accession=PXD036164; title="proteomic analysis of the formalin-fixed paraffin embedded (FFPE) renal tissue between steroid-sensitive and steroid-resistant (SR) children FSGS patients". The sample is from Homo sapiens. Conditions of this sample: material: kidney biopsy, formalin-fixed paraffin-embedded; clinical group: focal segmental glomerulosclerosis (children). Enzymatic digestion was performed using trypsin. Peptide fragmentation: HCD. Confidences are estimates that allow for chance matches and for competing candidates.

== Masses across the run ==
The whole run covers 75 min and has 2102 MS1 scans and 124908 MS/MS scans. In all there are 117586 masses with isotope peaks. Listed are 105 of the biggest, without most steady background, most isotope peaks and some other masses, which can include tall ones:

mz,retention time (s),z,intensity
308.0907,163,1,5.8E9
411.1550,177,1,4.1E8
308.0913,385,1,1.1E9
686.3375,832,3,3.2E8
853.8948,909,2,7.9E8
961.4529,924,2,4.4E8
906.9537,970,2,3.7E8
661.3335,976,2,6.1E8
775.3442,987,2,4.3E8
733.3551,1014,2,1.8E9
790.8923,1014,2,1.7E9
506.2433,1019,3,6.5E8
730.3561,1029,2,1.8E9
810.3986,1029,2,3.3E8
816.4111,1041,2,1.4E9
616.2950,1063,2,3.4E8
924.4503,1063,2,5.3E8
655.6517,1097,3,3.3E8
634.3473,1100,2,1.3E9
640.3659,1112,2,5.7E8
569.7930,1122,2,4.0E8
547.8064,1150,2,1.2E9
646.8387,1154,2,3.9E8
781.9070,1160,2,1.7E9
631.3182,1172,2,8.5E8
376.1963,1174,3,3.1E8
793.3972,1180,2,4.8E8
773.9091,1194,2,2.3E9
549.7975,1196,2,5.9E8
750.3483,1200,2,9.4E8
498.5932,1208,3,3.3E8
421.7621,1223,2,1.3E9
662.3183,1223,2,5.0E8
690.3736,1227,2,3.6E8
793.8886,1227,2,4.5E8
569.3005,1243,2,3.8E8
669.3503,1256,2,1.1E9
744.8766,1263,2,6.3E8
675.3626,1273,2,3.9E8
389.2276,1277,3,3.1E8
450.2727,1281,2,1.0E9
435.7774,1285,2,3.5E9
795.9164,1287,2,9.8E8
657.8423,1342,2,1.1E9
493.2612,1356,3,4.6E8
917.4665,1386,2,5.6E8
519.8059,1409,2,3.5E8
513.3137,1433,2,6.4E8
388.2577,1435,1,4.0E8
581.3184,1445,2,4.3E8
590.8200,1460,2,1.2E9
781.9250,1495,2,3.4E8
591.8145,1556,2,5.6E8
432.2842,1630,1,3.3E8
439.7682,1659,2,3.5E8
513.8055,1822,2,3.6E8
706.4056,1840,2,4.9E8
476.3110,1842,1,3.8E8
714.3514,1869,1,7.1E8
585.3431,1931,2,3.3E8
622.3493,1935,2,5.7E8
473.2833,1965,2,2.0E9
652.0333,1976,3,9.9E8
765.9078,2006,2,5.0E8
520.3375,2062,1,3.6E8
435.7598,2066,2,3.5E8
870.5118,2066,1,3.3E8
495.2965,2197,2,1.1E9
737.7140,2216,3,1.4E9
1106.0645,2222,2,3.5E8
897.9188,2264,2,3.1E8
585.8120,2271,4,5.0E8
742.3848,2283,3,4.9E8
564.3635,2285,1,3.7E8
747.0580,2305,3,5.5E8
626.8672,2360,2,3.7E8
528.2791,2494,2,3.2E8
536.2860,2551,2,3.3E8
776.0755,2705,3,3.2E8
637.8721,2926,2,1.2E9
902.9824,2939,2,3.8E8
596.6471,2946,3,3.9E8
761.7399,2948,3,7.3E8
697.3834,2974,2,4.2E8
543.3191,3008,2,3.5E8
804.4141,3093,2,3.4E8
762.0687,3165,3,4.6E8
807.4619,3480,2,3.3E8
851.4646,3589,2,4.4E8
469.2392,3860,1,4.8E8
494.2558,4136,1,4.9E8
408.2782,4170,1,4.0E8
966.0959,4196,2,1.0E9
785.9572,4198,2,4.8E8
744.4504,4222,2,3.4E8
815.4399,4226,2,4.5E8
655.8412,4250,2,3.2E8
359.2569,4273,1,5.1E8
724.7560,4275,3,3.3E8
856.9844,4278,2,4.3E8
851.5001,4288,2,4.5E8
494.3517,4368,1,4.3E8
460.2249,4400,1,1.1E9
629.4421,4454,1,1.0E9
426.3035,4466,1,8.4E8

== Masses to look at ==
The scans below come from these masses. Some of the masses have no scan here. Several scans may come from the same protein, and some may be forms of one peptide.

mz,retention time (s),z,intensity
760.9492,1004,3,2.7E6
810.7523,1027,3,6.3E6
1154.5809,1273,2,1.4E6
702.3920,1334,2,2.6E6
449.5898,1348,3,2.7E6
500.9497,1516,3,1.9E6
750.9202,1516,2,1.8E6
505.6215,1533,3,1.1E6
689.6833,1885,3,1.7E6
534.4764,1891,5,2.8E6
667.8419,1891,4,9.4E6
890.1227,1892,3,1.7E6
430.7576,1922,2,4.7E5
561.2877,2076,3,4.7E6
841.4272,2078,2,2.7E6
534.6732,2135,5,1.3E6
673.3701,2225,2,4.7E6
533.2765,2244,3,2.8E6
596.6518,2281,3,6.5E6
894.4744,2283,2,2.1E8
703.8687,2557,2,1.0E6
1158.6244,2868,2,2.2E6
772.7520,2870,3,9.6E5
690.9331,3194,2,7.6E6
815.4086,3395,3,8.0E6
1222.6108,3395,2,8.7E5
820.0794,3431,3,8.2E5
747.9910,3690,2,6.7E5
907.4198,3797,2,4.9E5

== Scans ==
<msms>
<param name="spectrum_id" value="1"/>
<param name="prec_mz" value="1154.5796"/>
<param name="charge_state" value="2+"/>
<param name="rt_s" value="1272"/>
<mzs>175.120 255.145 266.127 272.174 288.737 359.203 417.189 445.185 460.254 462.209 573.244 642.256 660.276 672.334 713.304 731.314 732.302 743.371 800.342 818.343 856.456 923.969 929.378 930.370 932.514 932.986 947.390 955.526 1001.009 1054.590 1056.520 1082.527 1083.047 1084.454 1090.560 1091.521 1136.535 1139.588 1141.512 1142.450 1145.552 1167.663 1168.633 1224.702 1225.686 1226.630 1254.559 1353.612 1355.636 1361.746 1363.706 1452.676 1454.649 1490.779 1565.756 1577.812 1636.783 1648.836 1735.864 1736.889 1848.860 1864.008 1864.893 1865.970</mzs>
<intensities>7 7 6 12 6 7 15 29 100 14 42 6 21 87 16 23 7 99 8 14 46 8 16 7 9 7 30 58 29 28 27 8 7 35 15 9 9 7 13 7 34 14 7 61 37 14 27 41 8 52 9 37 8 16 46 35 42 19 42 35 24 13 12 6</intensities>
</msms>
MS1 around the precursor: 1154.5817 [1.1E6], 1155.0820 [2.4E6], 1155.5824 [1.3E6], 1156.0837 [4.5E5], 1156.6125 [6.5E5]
Peak annotations: 175.12 y1; 255.15 y2-NH3; 266.13 int. HQ; 272.17 y2; 359.20 y3; 417.19 a4; 445.19 b4; 460.25 y4; 573.24 b5; 642.26 b6-H2O; 660.28 b6; 672.33 y6; 713.30 b7-H2O; 731.31 b7; 743.37 y7; 800.34 b8-H2O; 818.34 b8; 856.46 y8; 923.97 y18-NH3++; 929.38 b9-H2O; 930.37 b9-NH3; 947.39 b9; 955.53 y9; 1001.01 y19++; 1054.59 y10; 1082.53 y20++; 1084.45 b10; 1145.55 prec-H2O++; 1167.66 y11; 1224.70 y12; 1254.56 b12; 1353.61 b13; 1361.75 y13; 1452.68 b14; 1490.78 y14; 1565.76 b15; 1577.81 y15; 1636.78 b16; 1648.84 y16; 1735.86 y17; 1848.86 b18
Call: SGYHQSASEHGLVVIAPDTSPR
Certainty: 99%

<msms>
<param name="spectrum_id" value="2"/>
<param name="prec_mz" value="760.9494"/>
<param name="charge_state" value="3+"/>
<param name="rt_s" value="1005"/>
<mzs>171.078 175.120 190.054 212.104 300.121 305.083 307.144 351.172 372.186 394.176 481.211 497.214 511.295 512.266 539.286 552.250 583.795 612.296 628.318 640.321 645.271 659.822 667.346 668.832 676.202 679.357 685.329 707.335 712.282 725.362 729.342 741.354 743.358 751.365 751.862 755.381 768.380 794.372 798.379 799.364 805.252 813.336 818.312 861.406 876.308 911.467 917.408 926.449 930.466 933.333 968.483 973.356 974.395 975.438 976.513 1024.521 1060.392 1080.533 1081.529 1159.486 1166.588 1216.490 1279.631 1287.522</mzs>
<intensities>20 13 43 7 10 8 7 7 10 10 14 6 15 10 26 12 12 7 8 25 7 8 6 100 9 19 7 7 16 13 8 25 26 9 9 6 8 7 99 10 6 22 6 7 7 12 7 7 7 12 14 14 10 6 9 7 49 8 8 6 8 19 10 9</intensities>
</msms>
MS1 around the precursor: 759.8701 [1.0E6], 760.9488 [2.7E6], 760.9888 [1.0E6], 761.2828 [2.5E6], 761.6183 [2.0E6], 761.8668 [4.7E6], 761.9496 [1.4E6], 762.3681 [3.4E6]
Peak annotations: 190.05 b1; 305.08 b2; 307.14 y2; 394.18 y3; 481.21 y4; 552.25 y5; 676.20 b5; 712.28 y6; 813.34 y7; 973.36 y8; 1060.39 y9; 1216.49 y11; 1287.52 y12
Call: [+42.0106]-M[+15.9949]DPNC[+57.0215]SC[+57.0215]AAGVSC[+57.0215]TC[+57.0215]ASSC[+57.0215]K
Certainty: 99%

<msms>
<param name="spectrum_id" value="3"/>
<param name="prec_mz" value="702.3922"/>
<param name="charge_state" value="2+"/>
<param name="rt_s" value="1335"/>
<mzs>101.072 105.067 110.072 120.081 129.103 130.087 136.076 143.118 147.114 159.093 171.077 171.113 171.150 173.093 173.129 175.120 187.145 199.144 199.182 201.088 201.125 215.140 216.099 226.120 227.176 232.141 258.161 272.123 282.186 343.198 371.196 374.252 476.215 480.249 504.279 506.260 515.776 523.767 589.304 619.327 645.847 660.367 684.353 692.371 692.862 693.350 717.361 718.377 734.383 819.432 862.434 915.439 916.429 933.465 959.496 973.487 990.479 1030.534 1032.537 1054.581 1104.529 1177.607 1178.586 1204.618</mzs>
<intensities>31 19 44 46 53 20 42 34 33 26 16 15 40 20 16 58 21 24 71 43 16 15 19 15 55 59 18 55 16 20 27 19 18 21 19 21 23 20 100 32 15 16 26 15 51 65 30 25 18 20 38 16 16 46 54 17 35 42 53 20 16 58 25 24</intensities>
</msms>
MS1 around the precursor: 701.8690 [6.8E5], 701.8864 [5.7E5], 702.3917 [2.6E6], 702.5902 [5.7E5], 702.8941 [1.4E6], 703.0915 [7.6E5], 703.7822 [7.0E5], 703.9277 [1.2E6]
Peak annotations: 101.07 immonium Q; 120.08 immonium F; 175.12 y1; 199.18 a2; 227.18 b2; 232.14 y2; 371.20 int. QLE; 374.25 b3; 476.22 y4; 480.25 y8++; 515.78 y9++; 589.30 y5; 645.85 y11++; 717.36 y6; 959.50 y8; 1030.53 y9; 1177.61 y10
Call: LIFAGK[+57.0215]QLEDGR
Certainty: 70%
Competing matches: anything else (30%)

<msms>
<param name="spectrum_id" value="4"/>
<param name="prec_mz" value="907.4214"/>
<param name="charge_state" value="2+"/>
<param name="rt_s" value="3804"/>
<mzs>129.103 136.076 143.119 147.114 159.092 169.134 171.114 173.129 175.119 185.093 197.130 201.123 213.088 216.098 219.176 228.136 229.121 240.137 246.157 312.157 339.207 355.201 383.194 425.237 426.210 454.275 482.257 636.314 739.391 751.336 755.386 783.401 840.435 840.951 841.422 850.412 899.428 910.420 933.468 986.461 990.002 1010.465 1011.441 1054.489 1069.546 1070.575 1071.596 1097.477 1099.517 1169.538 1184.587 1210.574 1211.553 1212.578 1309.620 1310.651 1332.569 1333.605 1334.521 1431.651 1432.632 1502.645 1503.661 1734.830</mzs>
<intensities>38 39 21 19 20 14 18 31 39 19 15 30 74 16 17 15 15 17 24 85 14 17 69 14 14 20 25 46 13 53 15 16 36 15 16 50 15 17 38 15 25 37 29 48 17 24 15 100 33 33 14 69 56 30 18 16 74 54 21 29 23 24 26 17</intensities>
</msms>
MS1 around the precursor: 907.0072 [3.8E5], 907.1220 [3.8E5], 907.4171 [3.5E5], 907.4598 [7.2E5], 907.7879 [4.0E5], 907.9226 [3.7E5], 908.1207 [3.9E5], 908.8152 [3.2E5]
Peak annotations: 136.08 immonium Y; 159.09 immonium W; 175.12 y1; 185.09 a2; 213.09 b2; 312.16 b3; 355.20 a4; 383.19 b4; 482.26 b5; 910.42 y6; 1054.49 y8; 1332.57 y10; 1431.65 y11; 1502.65 y12; 1503.66 y12 M+1
Call: PDVAVYDGSWSEWFR
Certainty: 99%

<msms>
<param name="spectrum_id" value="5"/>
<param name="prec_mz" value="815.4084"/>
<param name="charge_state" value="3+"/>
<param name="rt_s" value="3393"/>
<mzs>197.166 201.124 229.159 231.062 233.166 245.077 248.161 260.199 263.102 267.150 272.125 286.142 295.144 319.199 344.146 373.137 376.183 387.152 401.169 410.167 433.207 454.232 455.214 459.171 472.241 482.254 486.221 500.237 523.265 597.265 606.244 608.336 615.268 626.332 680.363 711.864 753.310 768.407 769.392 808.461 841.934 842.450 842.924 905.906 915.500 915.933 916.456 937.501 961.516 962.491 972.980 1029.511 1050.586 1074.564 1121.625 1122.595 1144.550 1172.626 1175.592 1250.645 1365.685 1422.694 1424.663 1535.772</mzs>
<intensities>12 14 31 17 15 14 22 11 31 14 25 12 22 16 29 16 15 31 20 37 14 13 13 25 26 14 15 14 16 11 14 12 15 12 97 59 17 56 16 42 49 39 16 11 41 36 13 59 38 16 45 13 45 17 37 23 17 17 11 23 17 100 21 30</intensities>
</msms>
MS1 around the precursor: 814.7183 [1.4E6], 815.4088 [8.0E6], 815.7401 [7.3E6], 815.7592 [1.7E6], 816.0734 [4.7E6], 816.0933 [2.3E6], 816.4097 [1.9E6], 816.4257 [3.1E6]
Peak annotations: 231.06 int. DD; 245.08 int. DE; 248.16 y2; 263.10 int. DF; 267.15 int. FF-CO; 272.13 b3; 286.14 int. IGD; 295.14 int. FF; 319.20 y3; 344.15 int. DDL; 373.14 int. GDEA; 387.15 b4; 433.21 int. FIGD; 459.17 int. DDLD; 472.24 a5; 482.25 y4; 500.24 b5; 615.27 b6; 680.36 y6; 711.86 y13++; 768.41 y14++; 808.46 y7; 841.93 y15++; 937.50 y8; 972.98 y17++; 1029.51 y18++; 1050.59 y9; 1121.63 y10; 1144.55 y20++; 1250.65 y11; 1365.69 y12; 1422.69 y13; 1535.77 y14
Call: GVDDLDFFIGDEAIEKPTYATK
Certainty: 99%

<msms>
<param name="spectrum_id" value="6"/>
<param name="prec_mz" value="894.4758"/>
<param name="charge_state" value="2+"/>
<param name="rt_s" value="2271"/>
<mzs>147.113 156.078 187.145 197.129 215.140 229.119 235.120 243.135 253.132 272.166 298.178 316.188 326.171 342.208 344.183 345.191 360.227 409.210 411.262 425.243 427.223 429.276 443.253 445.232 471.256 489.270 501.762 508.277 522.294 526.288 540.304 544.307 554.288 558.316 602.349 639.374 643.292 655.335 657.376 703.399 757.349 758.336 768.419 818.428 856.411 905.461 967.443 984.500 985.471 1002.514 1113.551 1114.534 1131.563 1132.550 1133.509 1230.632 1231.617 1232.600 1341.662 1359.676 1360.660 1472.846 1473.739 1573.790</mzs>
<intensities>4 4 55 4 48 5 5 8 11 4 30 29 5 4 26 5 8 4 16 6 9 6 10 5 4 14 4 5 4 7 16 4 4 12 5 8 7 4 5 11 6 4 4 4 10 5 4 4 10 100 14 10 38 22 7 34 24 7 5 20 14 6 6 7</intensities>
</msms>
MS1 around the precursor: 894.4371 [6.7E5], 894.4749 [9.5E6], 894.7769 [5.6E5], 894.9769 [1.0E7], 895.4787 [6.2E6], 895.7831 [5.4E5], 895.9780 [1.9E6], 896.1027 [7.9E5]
Peak annotations: 147.11 y1; 187.15 a2; 197.13 b2-H2O; 215.14 b2; 229.12 int. EV; 243.14 int. LE; 298.18 b3-H2O; 316.19 b3; 326.17 int. VEP; 344.18 int. TLE; 360.23 y3; 411.26 b4-H2O; 429.28 b4; 443.25 int. TLEV; 471.26 y4-H2O; 489.27 y4; 501.76 y9++; 540.30 b5-H2O; 558.32 b5; 602.35 y5; 639.37 b6-H2O; 643.29 int. PSDTIE; 657.38 b6; 703.40 y6; 768.42 b7-H2O; 818.43 y7; 905.46 y8; 984.50 y9-H2O; 985.47 y9-NH3; 1002.51 y9; 1113.55 y10-H2O; 1114.53 y10-NH3; 1131.56 y10; 1230.63 y11; 1341.66 y12-H2O; 1359.68 y12; 1573.79 y14
Call: TITLEVEPSDTIENVK
Certainty: 99%

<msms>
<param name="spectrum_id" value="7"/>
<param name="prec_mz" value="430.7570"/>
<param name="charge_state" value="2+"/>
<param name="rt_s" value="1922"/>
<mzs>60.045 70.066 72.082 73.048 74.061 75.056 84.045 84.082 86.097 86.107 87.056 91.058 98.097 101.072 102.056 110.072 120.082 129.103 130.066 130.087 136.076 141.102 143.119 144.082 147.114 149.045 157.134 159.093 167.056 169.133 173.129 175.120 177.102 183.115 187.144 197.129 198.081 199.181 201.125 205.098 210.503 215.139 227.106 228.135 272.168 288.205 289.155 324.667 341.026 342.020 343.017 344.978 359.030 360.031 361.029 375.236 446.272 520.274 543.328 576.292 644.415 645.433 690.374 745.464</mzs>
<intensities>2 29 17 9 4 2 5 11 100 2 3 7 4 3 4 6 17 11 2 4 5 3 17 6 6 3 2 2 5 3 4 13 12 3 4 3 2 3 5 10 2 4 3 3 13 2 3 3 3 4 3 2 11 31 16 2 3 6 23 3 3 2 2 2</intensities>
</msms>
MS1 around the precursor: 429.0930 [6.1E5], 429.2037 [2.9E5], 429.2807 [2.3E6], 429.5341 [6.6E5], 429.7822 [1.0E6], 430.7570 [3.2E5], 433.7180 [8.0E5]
Peak annotations: 60.05 immonium S; 70.07 immonium P; 86.10 immonium L/I; 120.08 immonium F; 173.13 int. SL-CO; 175.12 y1; 177.10 a2; 183.12 int. SL-H2O; 201.13 int. SL; 205.10 b2; 272.17 y5++; 288.21 y2; 375.24 y3; 446.27 y4; 543.33 y5
Call: GFLPASLR
Certainty: 99%

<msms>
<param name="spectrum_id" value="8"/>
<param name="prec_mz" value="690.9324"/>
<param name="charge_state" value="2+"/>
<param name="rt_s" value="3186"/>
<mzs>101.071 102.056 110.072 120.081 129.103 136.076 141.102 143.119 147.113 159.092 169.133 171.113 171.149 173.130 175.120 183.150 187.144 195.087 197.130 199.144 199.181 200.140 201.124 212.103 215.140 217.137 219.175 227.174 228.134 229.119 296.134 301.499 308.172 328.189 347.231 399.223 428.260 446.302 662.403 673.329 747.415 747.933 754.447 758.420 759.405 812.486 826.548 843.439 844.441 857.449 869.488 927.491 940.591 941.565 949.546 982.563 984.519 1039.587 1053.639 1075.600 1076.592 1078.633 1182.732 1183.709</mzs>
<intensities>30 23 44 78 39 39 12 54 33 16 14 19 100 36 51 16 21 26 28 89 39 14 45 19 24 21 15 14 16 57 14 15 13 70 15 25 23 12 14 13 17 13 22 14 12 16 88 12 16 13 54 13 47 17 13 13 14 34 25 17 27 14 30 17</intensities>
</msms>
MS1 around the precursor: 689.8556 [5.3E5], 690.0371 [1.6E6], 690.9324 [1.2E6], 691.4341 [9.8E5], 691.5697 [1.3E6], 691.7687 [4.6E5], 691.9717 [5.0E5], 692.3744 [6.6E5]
Peak annotations: 102.06 immonium E; 129.10 y1-H2O; 147.11 y1; 171.15 a2; 199.14 b2; 328.19 b3; 347.23 y3; 446.30 y4; 826.55 y8; 940.59 y9; 1182.73 y11
Call: VVEINPGLLVTVK
Certainty: 99%

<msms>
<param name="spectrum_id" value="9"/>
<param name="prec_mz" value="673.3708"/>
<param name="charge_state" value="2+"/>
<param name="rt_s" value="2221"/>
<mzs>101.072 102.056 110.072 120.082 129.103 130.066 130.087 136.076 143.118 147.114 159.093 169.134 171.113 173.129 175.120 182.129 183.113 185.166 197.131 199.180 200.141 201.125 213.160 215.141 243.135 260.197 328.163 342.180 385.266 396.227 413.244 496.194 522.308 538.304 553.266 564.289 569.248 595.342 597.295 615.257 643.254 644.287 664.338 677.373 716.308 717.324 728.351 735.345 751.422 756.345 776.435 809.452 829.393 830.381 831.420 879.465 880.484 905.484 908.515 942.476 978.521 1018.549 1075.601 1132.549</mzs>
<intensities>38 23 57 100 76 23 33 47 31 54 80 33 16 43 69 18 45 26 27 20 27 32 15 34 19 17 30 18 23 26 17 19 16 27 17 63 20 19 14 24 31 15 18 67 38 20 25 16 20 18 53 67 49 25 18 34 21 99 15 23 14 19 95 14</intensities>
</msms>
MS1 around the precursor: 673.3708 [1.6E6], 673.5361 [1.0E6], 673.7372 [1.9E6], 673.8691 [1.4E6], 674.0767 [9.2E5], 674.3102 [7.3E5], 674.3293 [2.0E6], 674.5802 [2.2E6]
Peak annotations: 102.06 immonium E; 120.08 immonium F; 129.10 a2; 175.12 y1; 328.16 b4; 342.18 int. GGNI; 553.27 b6-NH3; 564.29 y5; 677.37 y6; 776.44 y7; 905.48 y8; 1018.55 y9
Call: VGGNIEVLGFNAR
Certainty: 99%

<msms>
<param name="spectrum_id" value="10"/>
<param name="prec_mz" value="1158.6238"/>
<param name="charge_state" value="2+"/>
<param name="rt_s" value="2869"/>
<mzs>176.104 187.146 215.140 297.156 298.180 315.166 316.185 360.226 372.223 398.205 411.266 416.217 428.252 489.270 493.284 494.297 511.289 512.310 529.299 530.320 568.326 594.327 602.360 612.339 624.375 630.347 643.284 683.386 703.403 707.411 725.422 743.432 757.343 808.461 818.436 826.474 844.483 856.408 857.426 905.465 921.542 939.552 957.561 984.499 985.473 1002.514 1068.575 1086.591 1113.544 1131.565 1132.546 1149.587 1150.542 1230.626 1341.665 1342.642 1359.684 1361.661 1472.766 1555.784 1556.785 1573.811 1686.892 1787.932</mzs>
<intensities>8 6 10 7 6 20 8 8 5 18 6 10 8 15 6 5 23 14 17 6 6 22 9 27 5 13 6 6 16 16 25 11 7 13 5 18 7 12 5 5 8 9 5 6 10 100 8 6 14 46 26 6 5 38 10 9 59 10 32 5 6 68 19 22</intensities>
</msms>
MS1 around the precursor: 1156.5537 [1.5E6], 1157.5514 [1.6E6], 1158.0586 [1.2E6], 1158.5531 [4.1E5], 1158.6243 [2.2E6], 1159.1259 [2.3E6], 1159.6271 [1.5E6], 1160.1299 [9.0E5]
Compared with scan 6, the neutral mass is about 528.30 Da heavier. The peaks in common include that scan's y6, y7, y8, y9, y10, y11, y12 and y14. Shifted by that mass: that scan's b4 to 957.56 (b9 here), b5 to 1086.59 (b10 here).
Peak annotations: 187.15 a2; 215.14 b2; 297.16 int. TGK[+27.9949]-H2O; 298.18 b3-H2O; 315.17 int. TGK[+27.9949]; 316.19 b3; 360.23 y3; 416.22 int. TGK[+27.9949]T; 428.25 int. LTGK[+27.9949]; 489.27 y4; 511.29 b5-H2O; 529.30 b5; 602.36 y5; 612.34 b6-H2O; 630.35 b6; 703.40 y6; 725.42 b7-H2O; 743.43 b7; 818.44 y7; 826.47 b8-H2O; 844.48 b8; 905.47 y8; 939.55 b9-H2O; 957.56 b9; 984.50 y9-H2O; 985.47 y9-NH3; 1002.51 y9; 1086.59 b10; 1113.54 y10-H2O; 1131.57 y10; 1230.63 y11; 1341.67 y12-H2O; 1342.64 y12-NH3; 1359.68 y12; 1472.77 y13; 1555.78 y14-H2O; 1556.79 y14-NH3; 1573.81 y14; 1686.89 y15; 1787.93 y16
Call: TLTGK[+27.9949]TITLEVEPSDTIENVK
Certainty: 90%

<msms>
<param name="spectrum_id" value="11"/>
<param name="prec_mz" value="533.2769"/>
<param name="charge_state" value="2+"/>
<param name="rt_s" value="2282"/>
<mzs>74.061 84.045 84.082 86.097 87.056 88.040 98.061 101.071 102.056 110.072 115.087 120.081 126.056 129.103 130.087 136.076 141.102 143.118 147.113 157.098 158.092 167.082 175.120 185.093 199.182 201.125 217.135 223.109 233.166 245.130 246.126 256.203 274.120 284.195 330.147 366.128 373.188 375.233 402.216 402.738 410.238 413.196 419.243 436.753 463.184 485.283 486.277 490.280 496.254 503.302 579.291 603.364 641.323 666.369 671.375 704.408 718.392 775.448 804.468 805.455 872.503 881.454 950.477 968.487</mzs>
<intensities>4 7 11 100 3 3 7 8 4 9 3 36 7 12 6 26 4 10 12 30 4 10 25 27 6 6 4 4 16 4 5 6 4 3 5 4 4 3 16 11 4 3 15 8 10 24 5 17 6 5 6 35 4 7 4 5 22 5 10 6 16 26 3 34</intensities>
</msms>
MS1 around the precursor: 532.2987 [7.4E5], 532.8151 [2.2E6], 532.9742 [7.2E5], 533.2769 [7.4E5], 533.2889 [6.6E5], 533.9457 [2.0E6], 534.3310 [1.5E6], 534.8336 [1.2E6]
Peak annotations: 86.10 immonium L/I; 88.04 immonium D; 120.08 immonium F; 136.08 immonium Y; 157.10 a2; 158.09 y1-NH3; 167.08 b2-H2O; 175.12 y1; 185.09 b2; 217.14 int. PF-CO; 245.13 int. PF; 330.15 b3-H2O; 366.13 int. SYD; 402.22 y3-NH3; 419.24 y3; 463.18 b4; 490.28 y4; 603.36 y5; 718.39 y6; 881.45 y7; 950.48 y8-H2O; 968.49 y8
Call: PSYDLAPFR
Certainty: 99%

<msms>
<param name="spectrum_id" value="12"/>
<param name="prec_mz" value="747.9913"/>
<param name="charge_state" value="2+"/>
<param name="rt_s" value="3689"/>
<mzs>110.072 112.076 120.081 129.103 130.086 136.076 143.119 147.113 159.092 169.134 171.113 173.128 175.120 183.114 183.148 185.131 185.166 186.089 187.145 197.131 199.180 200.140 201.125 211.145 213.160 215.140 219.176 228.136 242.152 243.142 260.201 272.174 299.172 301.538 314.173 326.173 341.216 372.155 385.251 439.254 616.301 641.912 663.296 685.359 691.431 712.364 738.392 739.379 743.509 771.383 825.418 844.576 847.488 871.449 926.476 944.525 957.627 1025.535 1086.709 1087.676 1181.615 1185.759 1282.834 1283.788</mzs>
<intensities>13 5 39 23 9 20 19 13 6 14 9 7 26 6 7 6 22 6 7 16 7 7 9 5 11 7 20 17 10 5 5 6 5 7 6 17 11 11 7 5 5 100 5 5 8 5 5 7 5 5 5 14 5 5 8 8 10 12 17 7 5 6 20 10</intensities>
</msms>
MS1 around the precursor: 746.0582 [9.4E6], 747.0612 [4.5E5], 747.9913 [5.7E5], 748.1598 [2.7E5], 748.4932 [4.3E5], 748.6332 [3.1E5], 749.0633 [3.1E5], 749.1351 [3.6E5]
Peak annotations: 175.12 y1; 185.17 a2; 213.16 b2; 326.17 int. PVE; 439.25 int. PVEI; 641.91 y11++; 691.43 y12++; 743.51 y6; 844.58 y7; 957.63 y8; 1086.71 y9; 1185.76 y10; 1282.83 y11
Call: IVPVEITISLLK[+14.0157]R
Certainty: 80%
Competing matches: anything else (20%)

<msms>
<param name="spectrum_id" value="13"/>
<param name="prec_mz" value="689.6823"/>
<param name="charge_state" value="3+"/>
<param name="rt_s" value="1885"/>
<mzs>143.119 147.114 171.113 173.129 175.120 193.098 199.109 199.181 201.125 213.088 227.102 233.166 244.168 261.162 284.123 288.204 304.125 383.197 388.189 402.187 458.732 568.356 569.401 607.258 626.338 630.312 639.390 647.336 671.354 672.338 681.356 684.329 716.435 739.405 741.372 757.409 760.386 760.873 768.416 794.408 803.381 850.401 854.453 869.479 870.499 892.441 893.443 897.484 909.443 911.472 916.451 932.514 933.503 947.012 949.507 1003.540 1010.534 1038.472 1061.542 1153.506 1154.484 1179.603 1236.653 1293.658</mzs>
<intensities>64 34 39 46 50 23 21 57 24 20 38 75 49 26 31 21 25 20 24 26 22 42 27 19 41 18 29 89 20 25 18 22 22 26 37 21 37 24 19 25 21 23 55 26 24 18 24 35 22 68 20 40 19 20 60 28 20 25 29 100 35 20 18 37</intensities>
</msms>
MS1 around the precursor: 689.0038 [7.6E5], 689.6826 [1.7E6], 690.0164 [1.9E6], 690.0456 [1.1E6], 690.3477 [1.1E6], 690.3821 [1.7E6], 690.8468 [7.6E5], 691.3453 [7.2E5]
Peak annotations: 175.12 y1; 233.17 a2; 261.16 b2; 288.20 y2; 383.20 int. PDAV; 626.34 y5; 647.34 y12++; 741.37 y6; 760.39 y14++; 854.45 y7; 911.47 y8; 1010.53 y9; 1179.60 y11-NH3; 1293.66 y12
Call: FLGTEPEPDAVGLDSGH[+57.0215]IR
Certainty: 70%
Competing matches: anything else (30%)

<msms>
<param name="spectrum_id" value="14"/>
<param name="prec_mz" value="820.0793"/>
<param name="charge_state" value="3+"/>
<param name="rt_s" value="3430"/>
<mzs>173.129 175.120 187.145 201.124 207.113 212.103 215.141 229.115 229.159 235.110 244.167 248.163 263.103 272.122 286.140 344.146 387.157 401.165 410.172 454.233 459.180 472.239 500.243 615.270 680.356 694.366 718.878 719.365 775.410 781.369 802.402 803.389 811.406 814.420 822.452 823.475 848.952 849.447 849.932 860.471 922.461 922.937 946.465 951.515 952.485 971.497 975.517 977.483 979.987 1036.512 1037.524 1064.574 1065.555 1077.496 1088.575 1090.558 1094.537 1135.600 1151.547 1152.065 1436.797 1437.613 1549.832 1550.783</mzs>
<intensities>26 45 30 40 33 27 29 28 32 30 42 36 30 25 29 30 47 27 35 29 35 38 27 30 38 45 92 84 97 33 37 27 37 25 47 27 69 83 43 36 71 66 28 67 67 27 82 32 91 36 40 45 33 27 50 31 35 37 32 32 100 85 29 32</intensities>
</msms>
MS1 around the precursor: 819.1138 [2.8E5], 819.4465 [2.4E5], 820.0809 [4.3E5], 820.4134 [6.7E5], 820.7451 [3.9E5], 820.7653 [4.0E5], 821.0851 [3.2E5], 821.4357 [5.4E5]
Relative to scan 5, this peptide measures about 14.01 Da heavier. The peaks in common include scan 5's b3, b4, b5, b6, y2 and y6. Moved by the same mass, divided by the ion's charge: scan 5's y8 to 951.52, y13++ to 718.88, y14++ to 775.41, y15++ to 848.95, y17++ to 979.99.
Peak annotations: 248.16 y2; 272.12 b3; 286.14 int. IGD; 344.15 int. DDL; 387.16 b4; 410.17 int. DFF; 472.24 a5; 500.24 b5; 615.27 b6; 680.36 y6; 718.88 y13++; 775.41 y14++; 848.95 y15++; 849.45 y15++ M+1; 922.46 y16++; 951.52 y8; 971.50 y17-NH3++; 979.99 y17++; 1151.55 y20++; 1549.83 y14
Call: GVDDLDFFIGDEAIEK[+14.0157]PTYATK
Certainty: 65%
Competing matches: GVDDLDFFIGDEAIE[+14.0157]KPTYATK (20%)
The peaks do not settle the modification site.

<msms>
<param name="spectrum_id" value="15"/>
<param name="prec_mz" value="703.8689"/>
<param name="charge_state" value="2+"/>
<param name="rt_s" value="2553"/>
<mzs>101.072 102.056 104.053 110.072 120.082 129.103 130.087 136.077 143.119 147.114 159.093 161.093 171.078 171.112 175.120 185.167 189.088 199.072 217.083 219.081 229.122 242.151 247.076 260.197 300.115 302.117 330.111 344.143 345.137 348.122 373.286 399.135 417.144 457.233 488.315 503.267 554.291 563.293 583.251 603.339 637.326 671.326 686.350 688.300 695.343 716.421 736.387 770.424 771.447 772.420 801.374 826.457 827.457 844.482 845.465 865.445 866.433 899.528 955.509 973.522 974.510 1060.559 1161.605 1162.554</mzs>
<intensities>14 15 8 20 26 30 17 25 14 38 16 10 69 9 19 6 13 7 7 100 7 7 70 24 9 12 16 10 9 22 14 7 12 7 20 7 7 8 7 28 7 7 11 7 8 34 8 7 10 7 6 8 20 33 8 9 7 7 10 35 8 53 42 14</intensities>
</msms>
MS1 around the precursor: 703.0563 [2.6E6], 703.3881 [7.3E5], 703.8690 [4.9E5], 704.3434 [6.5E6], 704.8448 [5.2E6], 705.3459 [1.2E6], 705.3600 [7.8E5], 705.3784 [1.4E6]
Peak annotations: 101.07 immonium Q; 102.06 immonium E; 104.05 immonium M; 129.10 y1-H2O; 130.09 y1-NH3; 147.11 y1; 219.08 b2; 260.20 y2; 373.29 y3; 457.23 int. LDDI; 488.32 y4; 603.34 y5; 695.34 prec-NH3++; 716.42 y6; 827.46 y7-H2O; 845.47 y7; 955.51 y8-H2O; 973.52 y8
Call: SMSKQELDDILK
Certainty: 98%

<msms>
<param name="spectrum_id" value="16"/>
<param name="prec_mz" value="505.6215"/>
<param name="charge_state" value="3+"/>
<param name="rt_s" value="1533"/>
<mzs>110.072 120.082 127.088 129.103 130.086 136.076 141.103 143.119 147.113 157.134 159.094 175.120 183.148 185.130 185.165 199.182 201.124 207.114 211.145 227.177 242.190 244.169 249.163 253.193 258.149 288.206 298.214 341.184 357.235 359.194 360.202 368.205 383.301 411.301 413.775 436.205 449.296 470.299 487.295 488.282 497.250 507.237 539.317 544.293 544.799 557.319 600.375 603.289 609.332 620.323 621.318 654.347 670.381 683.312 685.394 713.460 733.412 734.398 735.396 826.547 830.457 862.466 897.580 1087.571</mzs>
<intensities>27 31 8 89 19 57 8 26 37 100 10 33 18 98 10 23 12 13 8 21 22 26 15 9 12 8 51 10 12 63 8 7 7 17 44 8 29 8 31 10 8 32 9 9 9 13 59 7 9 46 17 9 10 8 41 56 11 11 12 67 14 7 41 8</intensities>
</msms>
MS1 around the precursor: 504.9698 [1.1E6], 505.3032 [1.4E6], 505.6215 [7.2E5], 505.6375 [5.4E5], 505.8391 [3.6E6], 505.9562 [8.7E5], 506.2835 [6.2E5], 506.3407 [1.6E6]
Peak annotations: 175.12 y1; 242.19 b2; 436.21 y3; 470.30 b4; 507.24 y4; 539.32 b5-H2O; 603.29 y5-NH3; 620.32 y5; 685.39 b6; 733.41 y6; 830.46 y7
Call: K[+14.0157]VDLSQPLIATC[+57.0215]R
Certainty: 55%
Competing matches: KVD[+14.0157]LSQPLIATC[+57.0215]R (30%); anything else (15%)
The peaks do not settle the modification site.

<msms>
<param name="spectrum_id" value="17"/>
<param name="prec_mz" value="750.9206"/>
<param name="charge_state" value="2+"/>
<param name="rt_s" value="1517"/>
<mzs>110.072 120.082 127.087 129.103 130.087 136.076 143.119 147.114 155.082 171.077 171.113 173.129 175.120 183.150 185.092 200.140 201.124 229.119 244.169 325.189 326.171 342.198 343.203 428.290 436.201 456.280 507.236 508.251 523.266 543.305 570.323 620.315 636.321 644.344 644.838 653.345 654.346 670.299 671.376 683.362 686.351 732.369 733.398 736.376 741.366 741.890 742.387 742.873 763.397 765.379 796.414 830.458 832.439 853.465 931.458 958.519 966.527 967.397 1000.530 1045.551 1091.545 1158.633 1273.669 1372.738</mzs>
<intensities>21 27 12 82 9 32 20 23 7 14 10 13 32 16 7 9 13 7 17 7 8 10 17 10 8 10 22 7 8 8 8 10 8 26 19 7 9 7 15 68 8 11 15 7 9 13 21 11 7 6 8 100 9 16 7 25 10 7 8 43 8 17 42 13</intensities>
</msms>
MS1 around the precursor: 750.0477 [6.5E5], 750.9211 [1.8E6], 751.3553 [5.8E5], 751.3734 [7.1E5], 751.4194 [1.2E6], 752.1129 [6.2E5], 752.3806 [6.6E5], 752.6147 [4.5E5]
Peak annotations: 175.12 y1; 325.19 b3-H2O; 326.17 b3-NH3; 343.20 b3; 428.29 a4; 436.20 y3; 456.28 b4; 507.24 y4; 543.31 b5; 620.32 y5; 654.35 b6-NH3; 671.38 b6; 733.40 y6; 742.39 prec-NH3++; 830.46 y7; 958.52 y8; 1045.55 y9; 1158.63 y10; 1273.67 y11; 1372.74 y12
Call: KVDLSQPLIATC[+57.0215]R
Certainty: 99%

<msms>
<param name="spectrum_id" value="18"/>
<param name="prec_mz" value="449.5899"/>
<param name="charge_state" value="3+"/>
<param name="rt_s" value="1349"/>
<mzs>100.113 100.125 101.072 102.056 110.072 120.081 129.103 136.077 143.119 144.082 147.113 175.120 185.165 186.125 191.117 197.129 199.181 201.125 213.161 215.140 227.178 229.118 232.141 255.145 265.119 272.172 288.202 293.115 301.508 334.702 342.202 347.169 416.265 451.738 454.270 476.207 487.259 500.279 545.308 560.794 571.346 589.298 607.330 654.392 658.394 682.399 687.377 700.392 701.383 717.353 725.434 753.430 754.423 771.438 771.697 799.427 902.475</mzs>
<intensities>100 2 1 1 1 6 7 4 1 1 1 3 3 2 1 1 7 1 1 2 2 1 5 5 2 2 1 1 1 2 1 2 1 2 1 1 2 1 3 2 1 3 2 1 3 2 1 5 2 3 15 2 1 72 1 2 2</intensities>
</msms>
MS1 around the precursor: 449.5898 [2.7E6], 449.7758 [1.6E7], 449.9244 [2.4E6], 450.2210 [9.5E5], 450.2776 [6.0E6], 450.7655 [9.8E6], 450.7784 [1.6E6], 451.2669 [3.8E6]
Peak annotations: 101.07 immonium Q; 102.06 immonium E; 120.08 immonium F; 175.12 y1; 199.18 a2; 227.18 b2; 232.14 y2; 347.17 y3; 451.74 y8++; 476.21 y4; 487.26 y9++; 560.79 y10++; 589.30 y5; 717.35 y6; 902.48 y8
Call: LIFAGKQLEDGR
Certainty: 90%

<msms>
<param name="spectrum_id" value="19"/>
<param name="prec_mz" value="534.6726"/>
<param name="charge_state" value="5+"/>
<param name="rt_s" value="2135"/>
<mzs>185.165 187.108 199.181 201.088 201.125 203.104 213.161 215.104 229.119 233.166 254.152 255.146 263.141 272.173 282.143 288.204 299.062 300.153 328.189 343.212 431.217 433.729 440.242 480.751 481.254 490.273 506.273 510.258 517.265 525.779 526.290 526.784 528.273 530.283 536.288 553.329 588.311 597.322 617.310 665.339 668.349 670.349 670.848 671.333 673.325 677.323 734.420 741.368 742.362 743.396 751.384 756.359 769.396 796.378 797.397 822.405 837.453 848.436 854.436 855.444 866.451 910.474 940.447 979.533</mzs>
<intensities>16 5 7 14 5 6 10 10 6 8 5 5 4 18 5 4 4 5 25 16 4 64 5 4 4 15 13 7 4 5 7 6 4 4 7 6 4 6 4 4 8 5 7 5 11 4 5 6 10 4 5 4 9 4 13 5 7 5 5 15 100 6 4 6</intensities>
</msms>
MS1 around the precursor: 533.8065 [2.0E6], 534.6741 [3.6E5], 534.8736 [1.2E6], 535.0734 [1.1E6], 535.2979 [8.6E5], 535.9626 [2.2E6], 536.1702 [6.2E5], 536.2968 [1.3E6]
Peak annotations: 255.15 y2-NH3; 272.17 y2; 343.21 y3; 431.22 b8++; 480.75 b9++; 481.25 b9++ M+1; 506.27 y4; 530.28 b10++; 617.31 y11++; 756.36 y13++; 797.40 y7; 910.47 y8
Call: LGISN[+0.9840]HTHVVVYDGEHLGSFYAPR
Certainty: 80%
Competing matches: anything else (20%)

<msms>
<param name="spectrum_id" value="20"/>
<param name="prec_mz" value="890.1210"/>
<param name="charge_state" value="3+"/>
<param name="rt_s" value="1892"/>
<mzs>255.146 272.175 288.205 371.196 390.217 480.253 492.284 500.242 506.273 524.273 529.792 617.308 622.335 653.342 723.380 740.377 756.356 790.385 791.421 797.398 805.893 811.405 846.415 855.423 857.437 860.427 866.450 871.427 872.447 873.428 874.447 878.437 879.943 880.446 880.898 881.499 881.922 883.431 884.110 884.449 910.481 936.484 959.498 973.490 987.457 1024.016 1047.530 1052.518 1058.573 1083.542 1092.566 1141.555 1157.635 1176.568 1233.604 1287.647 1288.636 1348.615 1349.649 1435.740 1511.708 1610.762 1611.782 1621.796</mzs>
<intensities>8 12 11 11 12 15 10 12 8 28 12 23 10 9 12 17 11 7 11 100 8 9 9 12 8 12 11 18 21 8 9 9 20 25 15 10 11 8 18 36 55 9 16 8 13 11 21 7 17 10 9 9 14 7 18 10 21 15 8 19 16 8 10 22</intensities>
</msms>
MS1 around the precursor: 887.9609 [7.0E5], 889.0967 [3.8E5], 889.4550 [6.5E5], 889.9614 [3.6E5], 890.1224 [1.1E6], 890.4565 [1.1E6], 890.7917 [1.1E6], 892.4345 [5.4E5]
Peak annotations: 255.15 y2-NH3; 272.18 y2; 480.25 b9++; 506.27 y4; 524.27 y9++; 529.79 b10++; 617.31 y11++; 622.34 b6; 653.34 y5; 723.38 b7; 740.38 y6; 756.36 y13++; 797.40 y7; 805.89 y14++; 811.41 b15++; 846.42 y15-H2O++; 855.42 y15++; 860.43 b8; 871.43 b16-NH3++; 879.94 b16++; 880.45 b16++ M+1; 884.11 prec-H2O+++; 884.45 prec-NH3+++; 910.48 y8; 936.48 b17++; 959.50 b9; 973.49 y17++; 1024.02 y18++; 1047.53 y9; 1058.57 b10; 1083.54 y19-H2O++; 1157.64 b11; 1176.57 y10; 1233.60 y11; 1348.62 y12; 1435.74 b13; 1511.71 y13; 1610.76 y14; 1621.80 b15
Call: LGISNHTHVVVYDGEHLGSFYAPR
Certainty: 99%

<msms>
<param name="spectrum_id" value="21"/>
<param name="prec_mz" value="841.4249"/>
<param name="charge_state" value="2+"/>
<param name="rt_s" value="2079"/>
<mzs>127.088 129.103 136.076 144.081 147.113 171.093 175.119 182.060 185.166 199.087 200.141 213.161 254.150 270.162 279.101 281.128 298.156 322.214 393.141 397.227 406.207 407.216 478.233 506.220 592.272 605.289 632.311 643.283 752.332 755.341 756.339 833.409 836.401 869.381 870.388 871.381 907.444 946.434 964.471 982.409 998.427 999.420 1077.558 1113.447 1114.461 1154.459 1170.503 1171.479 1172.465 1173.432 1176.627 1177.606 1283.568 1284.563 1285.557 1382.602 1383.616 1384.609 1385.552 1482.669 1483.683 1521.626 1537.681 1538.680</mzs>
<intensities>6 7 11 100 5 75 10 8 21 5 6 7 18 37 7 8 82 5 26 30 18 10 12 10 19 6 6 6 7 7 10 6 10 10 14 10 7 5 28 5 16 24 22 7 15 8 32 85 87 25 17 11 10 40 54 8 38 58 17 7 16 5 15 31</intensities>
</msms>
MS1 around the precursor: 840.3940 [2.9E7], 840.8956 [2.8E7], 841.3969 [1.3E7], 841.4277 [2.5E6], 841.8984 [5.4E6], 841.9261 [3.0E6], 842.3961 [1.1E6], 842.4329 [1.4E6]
Peak annotations: 129.10 y1-H2O; 136.08 immonium Y; 147.11 y1; 279.10 b2; 393.14 b3; 478.23 a4; 506.22 b4; 605.29 b5; 632.31 y6; 836.40 y8; 907.44 y9; 946.43 y10-H2O; 964.47 y10; 1077.56 y11; 1176.63 y12
Call: YDNIVIGAGFSGHGFK
Certainty: 90%

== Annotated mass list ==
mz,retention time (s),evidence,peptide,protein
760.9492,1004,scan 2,[+42.0106]-M[+15.9949]DPNC[+57.0215]SC[+57.0215]AAGVSC[+57.0215]TC[+57.0215]ASSC[+57.0215]K,MT1G
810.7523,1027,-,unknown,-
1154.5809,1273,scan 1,SGYHQSASEHGLVVIAPDTSPR,ESD
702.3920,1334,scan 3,LIFAGK[+57.0215]QLEDGR (uncertain),"RPS27A (or a close relative), if the peptide is right"
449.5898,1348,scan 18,LIFAGKQLEDGR,RPS27A (or a close relative)
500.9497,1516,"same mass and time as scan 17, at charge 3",KVDLSQPLIATC[+57.0215]R,TST
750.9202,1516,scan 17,KVDLSQPLIATC[+57.0215]R,TST
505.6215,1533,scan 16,K[+14.0157]VDLSQPLIATC[+57.0215]R (site uncertain),TST
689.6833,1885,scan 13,FLGTEPEPDAVGLDSGH[+57.0215]IR (uncertain),"TST, if the peptide is right"
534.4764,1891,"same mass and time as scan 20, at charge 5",LGISNHTHVVVYDGEHLGSFYAPR,TST
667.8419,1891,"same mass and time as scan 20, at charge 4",LGISNHTHVVVYDGEHLGSFYAPR,TST
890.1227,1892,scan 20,LGISNHTHVVVYDGEHLGSFYAPR,TST
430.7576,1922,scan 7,GFLPASLR,PEX1
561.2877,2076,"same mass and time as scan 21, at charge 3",YDNIVIGAGFSGHGFK,PIPOX
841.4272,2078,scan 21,YDNIVIGAGFSGHGFK,PIPOX
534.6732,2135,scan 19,LGISN[+0.9840]HTHVVVYDGEHLGSFYAPR (uncertain),"TST, if the peptide is right"
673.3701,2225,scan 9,VGGNIEVLGFNAR,CHD4 (or a close relative)
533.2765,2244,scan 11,PSYDLAPFR,PIPOX
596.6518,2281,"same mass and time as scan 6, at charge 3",TITLEVEPSDTIENVK,RPS27A (or a close relative)
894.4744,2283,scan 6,TITLEVEPSDTIENVK,RPS27A (or a close relative)
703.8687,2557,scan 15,SMSKQELDDILK,CHD4 (or a close relative)
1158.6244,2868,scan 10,TLTGK[+27.9949]TITLEVEPSDTIENVK,RPS27A (or a close relative)
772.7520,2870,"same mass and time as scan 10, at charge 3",TLTGK[+27.9949]TITLEVEPSDTIENVK,RPS27A (or a close relative)
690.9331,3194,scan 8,VVEINPGLLVTVK,PIPOX
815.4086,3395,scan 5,GVDDLDFFIGDEAIEKPTYATK,ACTR3
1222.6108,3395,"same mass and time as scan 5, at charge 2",GVDDLDFFIGDEAIEKPTYATK,ACTR3
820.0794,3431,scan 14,GVDDLDFFIGDEAIEK[+14.0157]PTYATK (site uncertain),ACTR3
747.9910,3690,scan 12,IVPVEITISLLK[+14.0157]R (uncertain),"CMPK1, if the peptide is right"
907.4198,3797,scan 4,PDVAVYDGSWSEWFR,TST

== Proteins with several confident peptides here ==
- Scans 4, 16, 17 and 20: 3 peptides of Thiosulfate sulfurtransferase (TST, Q16762). These scans cover residues 88-111, 237-249 and 267-281 of its 297 residues. Scans 13 and 19 may belong here too.
- Scans 6, 10 and 18: 3 peptides of Ubiquitin-ribosomal protein eS31 fusion protein (RPS27A, P62979). These scans cover residues 7-27 and 43-54 of its 156 residues. Each could also come from a close relative. Scan 3 may belong here too.
- Scans 8, 11 and 21: 3 peptides of Peroxisomal sarcosine oxidase (PIPOX, Q9P0Z9). These scans cover residues 175-187, 337-352 and 370-378 of its 390 residues.
- Scans 9 and 15: 2 peptides of Chromodomain-helicase-DNA-binding protein 4 (CHD4, Q14839). These scans cover residues 1209-1220 and 1407-1419 of its 1912 residues. Each could also come from a close relative.